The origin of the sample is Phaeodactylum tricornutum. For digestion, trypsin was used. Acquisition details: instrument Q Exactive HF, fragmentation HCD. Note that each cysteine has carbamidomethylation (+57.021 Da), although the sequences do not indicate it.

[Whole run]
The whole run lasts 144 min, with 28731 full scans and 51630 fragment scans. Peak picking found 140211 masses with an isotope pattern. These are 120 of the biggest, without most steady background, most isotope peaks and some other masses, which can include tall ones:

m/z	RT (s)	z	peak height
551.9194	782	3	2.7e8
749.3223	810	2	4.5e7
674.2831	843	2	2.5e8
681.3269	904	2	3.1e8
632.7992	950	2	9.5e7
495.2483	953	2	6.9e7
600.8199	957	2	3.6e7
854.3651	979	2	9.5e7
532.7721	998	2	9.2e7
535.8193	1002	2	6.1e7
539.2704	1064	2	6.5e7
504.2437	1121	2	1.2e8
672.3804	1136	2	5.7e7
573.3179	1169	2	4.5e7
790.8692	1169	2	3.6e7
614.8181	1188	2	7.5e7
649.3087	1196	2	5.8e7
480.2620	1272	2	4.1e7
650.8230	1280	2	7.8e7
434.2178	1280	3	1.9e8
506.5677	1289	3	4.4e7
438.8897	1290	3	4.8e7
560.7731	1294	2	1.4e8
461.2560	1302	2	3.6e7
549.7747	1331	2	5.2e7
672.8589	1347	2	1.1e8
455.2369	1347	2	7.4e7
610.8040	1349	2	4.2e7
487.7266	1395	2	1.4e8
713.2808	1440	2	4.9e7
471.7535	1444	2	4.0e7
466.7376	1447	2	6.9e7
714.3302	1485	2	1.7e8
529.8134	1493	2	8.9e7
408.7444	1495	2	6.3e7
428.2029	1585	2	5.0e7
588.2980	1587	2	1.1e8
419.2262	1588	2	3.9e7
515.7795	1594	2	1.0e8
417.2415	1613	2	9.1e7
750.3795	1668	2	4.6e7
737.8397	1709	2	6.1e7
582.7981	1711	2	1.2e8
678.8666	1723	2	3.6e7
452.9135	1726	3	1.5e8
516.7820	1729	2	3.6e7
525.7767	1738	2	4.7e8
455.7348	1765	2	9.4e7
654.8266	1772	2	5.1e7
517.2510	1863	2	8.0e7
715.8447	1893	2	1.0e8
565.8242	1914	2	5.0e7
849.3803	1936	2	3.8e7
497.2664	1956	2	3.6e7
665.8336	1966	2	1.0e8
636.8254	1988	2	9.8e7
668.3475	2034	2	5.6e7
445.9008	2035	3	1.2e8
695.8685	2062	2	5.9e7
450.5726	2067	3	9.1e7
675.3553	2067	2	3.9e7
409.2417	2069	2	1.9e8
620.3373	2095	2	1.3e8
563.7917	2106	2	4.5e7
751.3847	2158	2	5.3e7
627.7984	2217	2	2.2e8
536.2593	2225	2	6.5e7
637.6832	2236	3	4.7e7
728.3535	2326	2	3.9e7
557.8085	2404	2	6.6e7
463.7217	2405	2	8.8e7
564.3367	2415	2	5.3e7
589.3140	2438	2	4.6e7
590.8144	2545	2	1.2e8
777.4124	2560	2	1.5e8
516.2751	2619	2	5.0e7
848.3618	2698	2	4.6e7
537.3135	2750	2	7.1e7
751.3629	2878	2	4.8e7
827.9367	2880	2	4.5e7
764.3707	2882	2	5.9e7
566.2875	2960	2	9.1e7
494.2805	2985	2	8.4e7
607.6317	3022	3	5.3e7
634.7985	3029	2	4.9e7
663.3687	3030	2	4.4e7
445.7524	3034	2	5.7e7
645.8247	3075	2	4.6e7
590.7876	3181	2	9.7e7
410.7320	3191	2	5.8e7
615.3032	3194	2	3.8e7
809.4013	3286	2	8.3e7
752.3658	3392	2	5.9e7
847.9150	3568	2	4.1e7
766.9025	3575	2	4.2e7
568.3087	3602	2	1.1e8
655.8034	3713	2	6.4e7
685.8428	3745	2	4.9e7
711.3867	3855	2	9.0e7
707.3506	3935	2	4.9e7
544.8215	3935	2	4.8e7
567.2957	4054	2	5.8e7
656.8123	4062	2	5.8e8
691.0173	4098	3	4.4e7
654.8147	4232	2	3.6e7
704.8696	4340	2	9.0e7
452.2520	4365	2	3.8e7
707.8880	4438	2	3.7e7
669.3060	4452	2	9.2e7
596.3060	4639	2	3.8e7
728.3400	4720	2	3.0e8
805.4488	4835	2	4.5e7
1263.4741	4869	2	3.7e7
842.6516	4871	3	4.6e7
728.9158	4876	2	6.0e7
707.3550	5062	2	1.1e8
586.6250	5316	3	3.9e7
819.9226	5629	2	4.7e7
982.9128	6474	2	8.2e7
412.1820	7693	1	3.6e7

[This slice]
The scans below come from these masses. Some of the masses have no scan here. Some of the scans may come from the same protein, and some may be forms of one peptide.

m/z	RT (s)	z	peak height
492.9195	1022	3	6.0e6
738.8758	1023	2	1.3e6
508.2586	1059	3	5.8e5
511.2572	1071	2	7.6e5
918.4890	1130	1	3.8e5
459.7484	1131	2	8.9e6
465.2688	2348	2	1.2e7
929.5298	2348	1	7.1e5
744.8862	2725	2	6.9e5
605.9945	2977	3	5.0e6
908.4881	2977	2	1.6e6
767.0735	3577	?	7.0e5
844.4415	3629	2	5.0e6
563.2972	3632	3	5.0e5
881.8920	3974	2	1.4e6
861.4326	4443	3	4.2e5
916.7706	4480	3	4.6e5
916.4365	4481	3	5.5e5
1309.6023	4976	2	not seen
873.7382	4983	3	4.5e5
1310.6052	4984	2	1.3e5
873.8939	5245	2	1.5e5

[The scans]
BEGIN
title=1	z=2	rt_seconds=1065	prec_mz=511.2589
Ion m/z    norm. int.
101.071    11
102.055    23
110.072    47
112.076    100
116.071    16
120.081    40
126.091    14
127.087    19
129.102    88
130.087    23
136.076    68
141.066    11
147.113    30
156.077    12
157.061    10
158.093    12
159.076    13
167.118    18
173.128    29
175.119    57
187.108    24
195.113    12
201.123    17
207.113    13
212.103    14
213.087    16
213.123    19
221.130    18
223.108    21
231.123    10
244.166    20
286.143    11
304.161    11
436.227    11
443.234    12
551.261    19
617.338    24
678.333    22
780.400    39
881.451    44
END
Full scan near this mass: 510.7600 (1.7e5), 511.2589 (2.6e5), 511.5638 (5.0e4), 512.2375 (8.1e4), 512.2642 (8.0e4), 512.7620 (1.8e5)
ID: ETKM(ox)NLNR
ID confidence: tentative, 45%
Alternatives: QKSNLM(ox)ER, speculative, 20%; other, speculative, 35%
Source protein: DUF6824 domain-containing protein (PTTT1_LOCUS34043, A0A8J9X4D0), if the peptide is right
Annotation, taking the likeliest candidate: 102.055 = a1; 158.093 = y1-NH3; 175.119 = y1; 213.087 = b2-H2O

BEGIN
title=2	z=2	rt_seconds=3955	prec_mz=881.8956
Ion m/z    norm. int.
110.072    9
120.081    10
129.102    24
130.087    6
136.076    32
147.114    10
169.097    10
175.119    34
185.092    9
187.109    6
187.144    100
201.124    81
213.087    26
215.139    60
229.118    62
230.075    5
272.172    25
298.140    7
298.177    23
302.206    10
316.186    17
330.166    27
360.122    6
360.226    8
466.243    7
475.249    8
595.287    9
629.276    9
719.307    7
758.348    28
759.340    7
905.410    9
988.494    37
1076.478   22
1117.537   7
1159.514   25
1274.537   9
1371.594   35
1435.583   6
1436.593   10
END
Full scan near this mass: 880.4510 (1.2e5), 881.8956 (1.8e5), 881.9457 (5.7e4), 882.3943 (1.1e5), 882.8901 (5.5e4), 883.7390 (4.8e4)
ID: DLVPDM(ox)GNFYEQYR
ID confidence: good, 90%
Source protein: Succinate dehydrogenase [ubiquinone] iron-sulfur subunit, mitochondrial (SDH2, B7GA40)
Annotation: 120.081 = Imm-F; 136.076 = Imm-Y; 175.119 = y1; 201.124 = a2; 229.118 = b2; 360.122 = PDM(ox) internal; 466.243 = y3; 595.287 = y4; 758.348 = y5; 905.410 = y6; 1076.478 = y8; 1159.514 = y9-CH4SO; 1274.537 = y10-CH4SO; 1371.594 = y11-CH4SO; 1435.583 = y11; 1436.593 = y11 M+1
Probable second peptide in the scan: TITLDVEPSDTIDNVK, 2+, precursor 880.45. Ions: 147.114 = y1; 215.139 = b2; 316.186 = b3; 360.226 = y3; 475.249 = y4; 988.494 = y9; 1117.537 = y10

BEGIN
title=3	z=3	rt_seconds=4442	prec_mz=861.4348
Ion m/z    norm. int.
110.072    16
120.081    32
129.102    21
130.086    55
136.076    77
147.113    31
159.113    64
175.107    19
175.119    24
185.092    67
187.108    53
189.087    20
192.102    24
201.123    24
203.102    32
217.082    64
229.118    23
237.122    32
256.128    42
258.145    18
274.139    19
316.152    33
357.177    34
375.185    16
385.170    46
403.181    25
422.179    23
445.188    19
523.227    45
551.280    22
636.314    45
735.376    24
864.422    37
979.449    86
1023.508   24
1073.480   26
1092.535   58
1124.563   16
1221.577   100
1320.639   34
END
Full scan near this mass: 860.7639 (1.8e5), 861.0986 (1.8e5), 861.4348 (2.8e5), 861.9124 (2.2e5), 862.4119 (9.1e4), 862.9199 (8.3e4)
ID: TTATVVDVGSSHTTVTPVFEGFAEK at M+2
ID confidence: good, 90%
Source protein: Uncharacterized protein (PTTT1_LOCUS55062, A0A8J9X9L0)
Annotation: 110.072 = Imm-H; 120.081 = Imm-F; 129.102 = y1-H2O; 130.086 = y1-NH3; 147.113 = y1; 175.107 = a2; 185.092 = b2-H2O; 203.102 = b2; 256.128 = b3-H2O; 258.145 = y2-H2O; 274.139 = b3; 357.177 = b4-H2O; 375.185 = b4; 551.280 = y5; 1023.508 = y9; 1124.563 = y10

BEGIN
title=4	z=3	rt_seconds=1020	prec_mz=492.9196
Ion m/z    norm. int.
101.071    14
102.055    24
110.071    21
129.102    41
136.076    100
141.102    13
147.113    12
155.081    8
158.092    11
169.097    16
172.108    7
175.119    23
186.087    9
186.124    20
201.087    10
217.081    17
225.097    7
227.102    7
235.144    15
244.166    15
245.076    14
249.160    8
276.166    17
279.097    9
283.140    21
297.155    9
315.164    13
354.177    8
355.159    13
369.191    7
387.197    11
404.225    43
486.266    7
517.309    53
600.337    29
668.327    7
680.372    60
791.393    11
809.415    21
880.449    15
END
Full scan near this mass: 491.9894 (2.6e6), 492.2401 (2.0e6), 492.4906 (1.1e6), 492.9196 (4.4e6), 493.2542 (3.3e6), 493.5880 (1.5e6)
ID: GKEPGQAEYLQTR
ID confidence: firm, 99%
Source protein: Succinate dehydrogenase [ubiquinone] iron-sulfur subunit, mitochondrial (SDH2, B7GA40)
Annotation: 101.071 = Imm-Q; 102.055 = Imm-E; 136.076 = Imm-Y; 155.081 = PG internal; 158.092 = y1-NH3; 169.097 = b2-NH3; 175.119 = y1; 186.087 = GQ internal; 186.124 = b2; 201.087 = AE internal; 227.102 = EP internal; 276.166 = y2; 283.140 = PGQ internal; 297.155 = b3-H2O; 315.164 = b3; 354.177 = PGQA internal; 387.197 = y3-NH3; 404.225 = y3; 517.309 = y4; 680.372 = y5; 809.415 = y6; 880.449 = y7

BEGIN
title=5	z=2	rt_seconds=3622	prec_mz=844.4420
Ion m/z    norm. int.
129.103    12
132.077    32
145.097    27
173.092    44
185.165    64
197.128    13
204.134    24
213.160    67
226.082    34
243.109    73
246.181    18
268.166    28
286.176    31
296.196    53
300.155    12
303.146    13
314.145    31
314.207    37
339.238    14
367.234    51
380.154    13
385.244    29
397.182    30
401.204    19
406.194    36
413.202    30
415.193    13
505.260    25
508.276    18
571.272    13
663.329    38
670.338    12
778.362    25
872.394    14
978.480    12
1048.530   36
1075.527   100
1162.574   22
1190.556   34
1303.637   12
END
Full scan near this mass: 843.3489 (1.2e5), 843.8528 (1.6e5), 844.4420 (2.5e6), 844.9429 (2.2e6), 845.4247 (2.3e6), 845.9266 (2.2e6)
ID: VLTAIDPSIDSAVSDGK
ID confidence: firm, 99%
Source protein: NAD(P)-binding domain-containing protein (PHATRDRAFT_26382, B7FVE3)
Annotation: 129.103 = y1-H2O; 145.097 = TA-CO internal; 173.092 = TA internal; 185.165 = a2; 204.134 = y2; 213.160 = b2; 268.166 = LTA-H2O internal; 286.176 = LTA internal; 296.196 = b3-H2O; 300.155 = AID internal; 314.207 = b3; 367.234 = b4-H2O; 385.244 = b4; 401.204 = TAID internal; 406.194 = y4; 413.202 = IDPS internal; 505.260 = y5; 571.272 = PSIDSA internal; 663.329 = y7; 778.362 = y8; 978.480 = y10; 1075.527 = y11; 1190.556 = y12; 1303.637 = y13
Probable second peptide in the scan: NQATINPENTVFDVK, 2+, precursor 845.42. Ions: 243.109 = b2; 246.181 = y2; 314.145 = b3; 415.193 = b4; 508.276 = y4; 1048.530 = y9; 1162.574 = y10

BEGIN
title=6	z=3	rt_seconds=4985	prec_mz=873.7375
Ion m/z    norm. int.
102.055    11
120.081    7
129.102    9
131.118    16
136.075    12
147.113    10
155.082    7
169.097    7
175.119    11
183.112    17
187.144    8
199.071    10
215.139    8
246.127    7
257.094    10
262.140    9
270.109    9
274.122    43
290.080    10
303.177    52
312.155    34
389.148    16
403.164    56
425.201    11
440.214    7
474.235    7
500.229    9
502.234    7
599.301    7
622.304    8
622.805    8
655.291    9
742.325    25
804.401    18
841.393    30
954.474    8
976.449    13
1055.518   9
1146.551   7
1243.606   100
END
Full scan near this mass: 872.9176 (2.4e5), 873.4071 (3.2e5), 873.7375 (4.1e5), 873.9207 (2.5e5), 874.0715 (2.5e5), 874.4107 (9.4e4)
ID: VGLDDVYEGNSEVDATIVSTEYDK at M+1
ID confidence: good, 85%
Alternatives: other, speculative, 15%
Source protein: Large ribosomal subunit protein uL18 C-terminal eukaryotes domain-containing protein (PTTT1_LOCUS2792, A0A8J9RYD6)
Annotation: 102.055 = Imm-E; 129.102 = a2; 136.075 = Imm-Y; 147.113 = y1; 262.140 = y2; 425.201 = y3; 500.229 = b5; 599.301 = b6; 655.291 = y5; 742.325 = y6; 841.393 = y7; 954.474 = y8; 1055.518 = y9

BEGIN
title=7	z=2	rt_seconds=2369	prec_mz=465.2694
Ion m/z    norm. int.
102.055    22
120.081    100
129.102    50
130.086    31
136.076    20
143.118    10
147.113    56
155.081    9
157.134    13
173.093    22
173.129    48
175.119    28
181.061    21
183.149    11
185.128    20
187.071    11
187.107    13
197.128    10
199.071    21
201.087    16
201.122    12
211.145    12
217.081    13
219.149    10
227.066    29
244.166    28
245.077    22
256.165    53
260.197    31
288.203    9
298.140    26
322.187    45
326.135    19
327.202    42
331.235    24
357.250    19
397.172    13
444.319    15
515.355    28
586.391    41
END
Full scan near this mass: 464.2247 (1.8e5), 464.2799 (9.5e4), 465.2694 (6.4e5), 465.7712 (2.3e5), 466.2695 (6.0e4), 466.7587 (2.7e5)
ID: EDVAALAIK
ID confidence: firm, 99%
Source protein: NAD(P)-binding domain-containing protein (PHATRDRAFT_26382, B7FVE3)
Annotation: 102.055 = a1; 129.102 = y1-H2O; 130.086 = y1-NH3; 147.113 = y1; 217.081 = a2; 227.066 = b2-H2O; 245.077 = b2; 256.165 = AAL internal; 260.197 = y2; 326.135 = b3-H2O; 327.202 = AALA internal; 331.235 = y3; 397.172 = b4-H2O; 444.319 = y4; 515.355 = y5; 586.391 = y6

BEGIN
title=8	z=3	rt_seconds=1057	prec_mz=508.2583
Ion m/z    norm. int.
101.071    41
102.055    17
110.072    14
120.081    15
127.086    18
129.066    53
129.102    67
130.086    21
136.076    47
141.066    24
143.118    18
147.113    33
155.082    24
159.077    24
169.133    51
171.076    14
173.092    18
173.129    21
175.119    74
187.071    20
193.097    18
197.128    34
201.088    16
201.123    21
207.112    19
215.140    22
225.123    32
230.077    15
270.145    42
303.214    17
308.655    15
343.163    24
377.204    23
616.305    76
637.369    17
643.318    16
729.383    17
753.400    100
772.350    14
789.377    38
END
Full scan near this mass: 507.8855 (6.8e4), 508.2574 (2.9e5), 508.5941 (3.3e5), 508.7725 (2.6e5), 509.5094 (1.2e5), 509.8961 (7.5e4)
ID: GAADGGLDIPHSEKR
ID confidence: good, 90%
Source protein: Large ribosomal subunit protein uL18 C-terminal eukaryotes domain-containing protein (PTTT1_LOCUS2792, A0A8J9RYD6)
Annotation: 101.071 = a2; 102.055 = Imm-E; 110.072 = Imm-H; 129.066 = b2; 175.119 = y1; 230.077 = DGG internal; 303.214 = y2; 343.163 = DGGL internal; 377.204 = y6 2+; 753.400 = y6

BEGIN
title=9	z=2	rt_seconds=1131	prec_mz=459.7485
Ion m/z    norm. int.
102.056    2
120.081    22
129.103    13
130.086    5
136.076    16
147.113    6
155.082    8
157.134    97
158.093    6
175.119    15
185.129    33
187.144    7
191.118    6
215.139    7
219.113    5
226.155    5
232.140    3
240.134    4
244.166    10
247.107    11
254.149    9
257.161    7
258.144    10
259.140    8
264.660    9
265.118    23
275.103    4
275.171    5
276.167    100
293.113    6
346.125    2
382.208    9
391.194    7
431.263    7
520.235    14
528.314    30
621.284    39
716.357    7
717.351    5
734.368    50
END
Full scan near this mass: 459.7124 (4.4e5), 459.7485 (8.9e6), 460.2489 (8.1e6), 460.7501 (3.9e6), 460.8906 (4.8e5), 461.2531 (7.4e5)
ID: AILTEDTR
ID confidence: firm, 99%
Source protein: NAD(P)-binding domain-containing protein (PHATRDRAFT_26382, B7FVE3)
Annotation: 102.056 = Imm-E; 157.134 = a2; 158.093 = y1-NH3; 175.119 = y1; 185.129 = b2; 187.144 = LT-CO internal; 215.139 = LT internal; 259.140 = y2-NH3; 276.167 = y2; 346.125 = TED internal; 391.194 = y3; 520.235 = y4; 621.284 = y5; 716.357 = y6-H2O; 734.368 = y6

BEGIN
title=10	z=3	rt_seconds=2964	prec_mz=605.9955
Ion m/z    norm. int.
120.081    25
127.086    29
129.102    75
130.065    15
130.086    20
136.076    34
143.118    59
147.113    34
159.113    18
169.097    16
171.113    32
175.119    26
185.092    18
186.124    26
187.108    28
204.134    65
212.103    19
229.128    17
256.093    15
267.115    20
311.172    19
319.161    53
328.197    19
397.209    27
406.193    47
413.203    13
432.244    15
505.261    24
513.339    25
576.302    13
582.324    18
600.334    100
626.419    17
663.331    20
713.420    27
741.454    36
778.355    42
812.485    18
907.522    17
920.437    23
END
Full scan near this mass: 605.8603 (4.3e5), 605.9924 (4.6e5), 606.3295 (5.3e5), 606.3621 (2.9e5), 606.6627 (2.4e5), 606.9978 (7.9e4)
Against scan 5, this peptide measures about 128.10 Da heavier. Shared peaks include that scan's y2, y4, y5, y7 and y8. Moved by the same mass: that scan's b4 to 513.339 (b5 here).
ID: KVLTAIDPSIDSAVSDGK
ID confidence: firm, 99%
Source protein: NAD(P)-binding domain-containing protein (PHATRDRAFT_26382, B7FVE3)
Annotation: 129.102 = y1-H2O; 130.086 = y1-NH3; 147.113 = y1; 186.124 = y2-H2O; 187.108 = y2-NH3; 204.134 = y2; 319.161 = y3; 397.209 = AIDP internal; 406.193 = y4; 413.203 = IDPS internal; 505.261 = y5; 513.339 = b5; 576.302 = y6; 626.419 = b6; 663.331 = y7; 741.454 = b7; 778.355 = y8; 907.522 = b9-H2O

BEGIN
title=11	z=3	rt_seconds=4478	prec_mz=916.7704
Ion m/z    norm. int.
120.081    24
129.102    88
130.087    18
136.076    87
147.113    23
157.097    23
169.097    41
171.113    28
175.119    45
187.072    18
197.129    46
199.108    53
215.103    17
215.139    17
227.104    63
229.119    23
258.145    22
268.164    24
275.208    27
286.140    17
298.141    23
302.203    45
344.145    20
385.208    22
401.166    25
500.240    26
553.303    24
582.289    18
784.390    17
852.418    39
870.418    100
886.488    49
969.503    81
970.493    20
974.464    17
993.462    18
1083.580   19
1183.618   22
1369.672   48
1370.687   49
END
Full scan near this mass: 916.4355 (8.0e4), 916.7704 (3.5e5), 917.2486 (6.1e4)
ID: VGLDDVYEGNSEVDATIVSTEYDKK at M+2
ID confidence: tentative, 60%
Alternatives: VGLDDVYEGN(deam)SEVDATIVSTEYDKK at M+1, speculative, 30%
Source protein: Large ribosomal subunit protein uL18 C-terminal eukaryotes domain-containing protein (PTTT1_LOCUS2792, A0A8J9RYD6)
Annotation, taking the likeliest candidate: 129.102 = a2; 130.087 = y1-NH3; 136.076 = Imm-Y; 147.113 = y1; 157.097 = b2; 171.113 = GL internal; 187.072 = EG internal; 197.129 = TI-H2O internal; 215.103 = DV internal; 215.139 = TI internal; 229.119 = LD internal; 275.208 = y2; 286.140 = GLD internal; 344.145 = LDD internal; 385.208 = b4; 401.166 = GLDD internal; 500.240 = b5; 553.303 = y4; 852.418 = y7-H2O; 870.418 = y7; 1183.618 = y10; 1369.672 = y12; 1370.687 = y12 M+1

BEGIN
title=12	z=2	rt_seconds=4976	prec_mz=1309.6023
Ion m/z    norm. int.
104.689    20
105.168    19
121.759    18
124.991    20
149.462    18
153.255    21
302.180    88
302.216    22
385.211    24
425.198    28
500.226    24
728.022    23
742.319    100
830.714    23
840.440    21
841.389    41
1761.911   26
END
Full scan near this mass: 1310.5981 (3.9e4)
ID: VGLDDVYEGNSEVDATIVSTEYDK
ID confidence: tentative, 60%
Alternatives: other, tentative, 40%
Source protein: Large ribosomal subunit protein uL18 C-terminal eukaryotes domain-containing protein (PTTT1_LOCUS2792, A0A8J9RYD6), if the peptide is right
Annotation: 385.211 = b4; 425.198 = y3; 500.226 = b5; 742.319 = y6; 841.389 = y7

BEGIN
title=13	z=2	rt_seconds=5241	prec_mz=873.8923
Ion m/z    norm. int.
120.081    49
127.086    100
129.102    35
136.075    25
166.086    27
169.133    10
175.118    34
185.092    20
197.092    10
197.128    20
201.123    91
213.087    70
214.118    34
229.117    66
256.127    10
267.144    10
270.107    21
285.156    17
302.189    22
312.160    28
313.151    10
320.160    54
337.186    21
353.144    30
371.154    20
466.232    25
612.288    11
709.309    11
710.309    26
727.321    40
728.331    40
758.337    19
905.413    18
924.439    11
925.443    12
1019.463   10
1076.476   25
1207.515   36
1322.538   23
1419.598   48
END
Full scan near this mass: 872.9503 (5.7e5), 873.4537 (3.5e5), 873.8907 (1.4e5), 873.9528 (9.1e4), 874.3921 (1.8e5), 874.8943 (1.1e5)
Against scan 2, this peptide measures about 16.01 Da lighter. The peaks in common include scan 2's b2, y1, y3, y5, y6 and y8. Shifted by that mass: that scan's y11 to 1419.598.
ID: DLVPDMGNFYEQYR
ID confidence: firm, 99%
Source protein: Succinate dehydrogenase [ubiquinone] iron-sulfur subunit, mitochondrial (SDH2, B7GA40)
Annotation: 120.081 = Imm-F; 136.075 = Imm-Y; 169.133 = VP-CO internal; 175.118 = y1; 185.092 = PD-CO internal; 197.128 = VP internal; 201.123 = a2; 213.087 = PD internal; 229.117 = b2; 466.232 = y3; 710.309 = y11 2+; 728.331 = b7; 758.337 = y5; 905.413 = y6; 1019.463 = y7; 1076.476 = y8; 1207.515 = y9; 1322.538 = y10; 1419.598 = y11

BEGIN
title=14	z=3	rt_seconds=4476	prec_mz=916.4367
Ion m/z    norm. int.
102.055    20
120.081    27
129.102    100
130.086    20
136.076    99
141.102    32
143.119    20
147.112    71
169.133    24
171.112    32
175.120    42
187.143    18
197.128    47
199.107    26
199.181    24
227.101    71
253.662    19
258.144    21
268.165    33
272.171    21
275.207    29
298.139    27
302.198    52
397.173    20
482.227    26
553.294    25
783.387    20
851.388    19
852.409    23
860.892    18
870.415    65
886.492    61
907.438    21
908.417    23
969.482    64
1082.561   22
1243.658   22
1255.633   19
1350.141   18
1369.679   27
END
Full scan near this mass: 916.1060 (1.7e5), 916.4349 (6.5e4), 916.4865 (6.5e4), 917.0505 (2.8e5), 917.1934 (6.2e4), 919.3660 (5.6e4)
ID: VGLDDVYEGNSEVDATIVSTEYDKK at M+1
ID confidence: good, 85%
Alternatives: other, speculative, 15%
Source protein: Large ribosomal subunit protein uL18 C-terminal eukaryotes domain-containing protein (PTTT1_LOCUS2792, A0A8J9RYD6)
Annotation: 102.055 = Imm-E; 129.102 = a2; 130.086 = y1-NH3; 136.076 = Imm-Y; 143.119 = GL-CO internal; 147.112 = y1; 171.112 = GL internal; 275.207 = y2; 482.227 = b5-H2O; 553.294 = y4; 783.387 = y6; 852.409 = y7-H2O; 870.415 = y7; 969.482 = y8; 1082.561 = y9; 1369.679 = y12

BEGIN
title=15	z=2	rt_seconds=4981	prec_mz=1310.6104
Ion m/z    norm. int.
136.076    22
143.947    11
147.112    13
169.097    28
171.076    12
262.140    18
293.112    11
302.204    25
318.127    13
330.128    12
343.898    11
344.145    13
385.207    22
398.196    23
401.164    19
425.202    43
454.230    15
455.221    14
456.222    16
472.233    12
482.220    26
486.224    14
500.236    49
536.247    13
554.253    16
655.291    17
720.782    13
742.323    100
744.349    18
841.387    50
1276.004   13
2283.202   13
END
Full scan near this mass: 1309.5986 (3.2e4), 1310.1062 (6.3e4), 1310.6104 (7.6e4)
ID: VGLDDVYEGNSEVDATIVSTEYDK at M+2
ID confidence: good, 90%
Source protein: Large ribosomal subunit protein uL18 C-terminal eukaryotes domain-containing protein (PTTT1_LOCUS2792, A0A8J9RYD6)
Annotation: 136.076 = Imm-Y; 147.112 = y1; 262.140 = y2; 293.112 = YE internal; 318.127 = STE internal; 330.128 = DDV internal; 344.145 = LDD internal; 385.207 = b4; 401.164 = GLDD internal; 425.202 = y3; 482.220 = b5-H2O; 500.236 = b5; 655.291 = y5; 742.323 = y6; 744.349 = b7-H2O; 841.387 = y7

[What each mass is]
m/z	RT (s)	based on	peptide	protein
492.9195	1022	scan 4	GKEPGQAEYLQTR	SDH2
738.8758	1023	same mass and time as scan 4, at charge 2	GKEPGQAEYLQTR	SDH2
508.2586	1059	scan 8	GAADGGLDIPHSEKR	Large ribosomal subunit protein uL18 C-terminal eukaryotes domain-containing protein (A0A8J9RYD6)
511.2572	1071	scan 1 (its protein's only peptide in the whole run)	ETKM(ox)NLNR (only a guess)	DUF6824 domain-containing protein (A0A8J9X4D0), if the peptide is right (rests on one peptide)
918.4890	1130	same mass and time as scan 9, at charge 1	AILTEDTR	NAD(P)-binding domain-containing protein (B7FVE3)
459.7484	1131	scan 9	AILTEDTR	NAD(P)-binding domain-containing protein (B7FVE3)
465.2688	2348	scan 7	EDVAALAIK	NAD(P)-binding domain-containing protein (B7FVE3)
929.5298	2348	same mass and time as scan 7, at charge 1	EDVAALAIK	NAD(P)-binding domain-containing protein (B7FVE3)
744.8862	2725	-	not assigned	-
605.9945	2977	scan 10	KVLTAIDPSIDSAVSDGK	NAD(P)-binding domain-containing protein (B7FVE3)
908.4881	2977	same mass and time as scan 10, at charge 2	KVLTAIDPSIDSAVSDGK	NAD(P)-binding domain-containing protein (B7FVE3)
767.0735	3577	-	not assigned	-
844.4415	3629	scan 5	VLTAIDPSIDSAVSDGK	NAD(P)-binding domain-containing protein (B7FVE3)
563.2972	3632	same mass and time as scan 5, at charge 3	VLTAIDPSIDSAVSDGK	NAD(P)-binding domain-containing protein (B7FVE3)
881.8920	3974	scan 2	DLVPDM(ox)GNFYEQYR	SDH2
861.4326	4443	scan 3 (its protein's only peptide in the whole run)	TTATVVDVGSSHTTVTPVFEGFAEK at M+2	Uncharacterized protein (A0A8J9X9L0) (rests on one peptide)
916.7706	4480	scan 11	VGLDDVYEGNSEVDATIVSTEYDKK at M+2 (uncertain)	Large ribosomal subunit protein uL18 C-terminal eukaryotes domain-containing protein (A0A8J9RYD6)
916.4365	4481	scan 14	VGLDDVYEGNSEVDATIVSTEYDKK at M+1	Large ribosomal subunit protein uL18 C-terminal eukaryotes domain-containing protein (A0A8J9RYD6)
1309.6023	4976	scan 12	VGLDDVYEGNSEVDATIVSTEYDK (uncertain)	Large ribosomal subunit protein uL18 C-terminal eukaryotes domain-containing protein (A0A8J9RYD6), if the peptide is right
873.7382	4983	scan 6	VGLDDVYEGNSEVDATIVSTEYDK at M+1	Large ribosomal subunit protein uL18 C-terminal eukaryotes domain-containing protein (A0A8J9RYD6)
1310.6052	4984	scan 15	VGLDDVYEGNSEVDATIVSTEYDK at M+2	Large ribosomal subunit protein uL18 C-terminal eukaryotes domain-containing protein (A0A8J9RYD6)
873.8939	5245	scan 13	DLVPDMGNFYEQYR	SDH2

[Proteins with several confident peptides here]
- Scans 2, 4 and 13: 2 peptides of Succinate dehydrogenase [ubiquinone] iron-sulfur subunit, mitochondrial (SDH2, B7GA40). These scans cover residues 138-151 and 162-174 of its 273 residues.
- Scans 5, 7, 9 and 10: 4 peptides of NAD(P)-binding domain-containing protein (PHATRDRAFT_26382, B7FVE3). These scans cover residues 210-217, 225-233 and 243-260 of its 267 residues.
- Scans 6, 8, 11, 14 and 15: 3 peptides of Large ribosomal subunit protein uL18 C-terminal eukaryotes domain-containing protein (PTTT1_LOCUS2792, A0A8J9RYD6). These scans cover residues 112-136 and 173-187 of its 304 residues. Scan 12 may belong here too.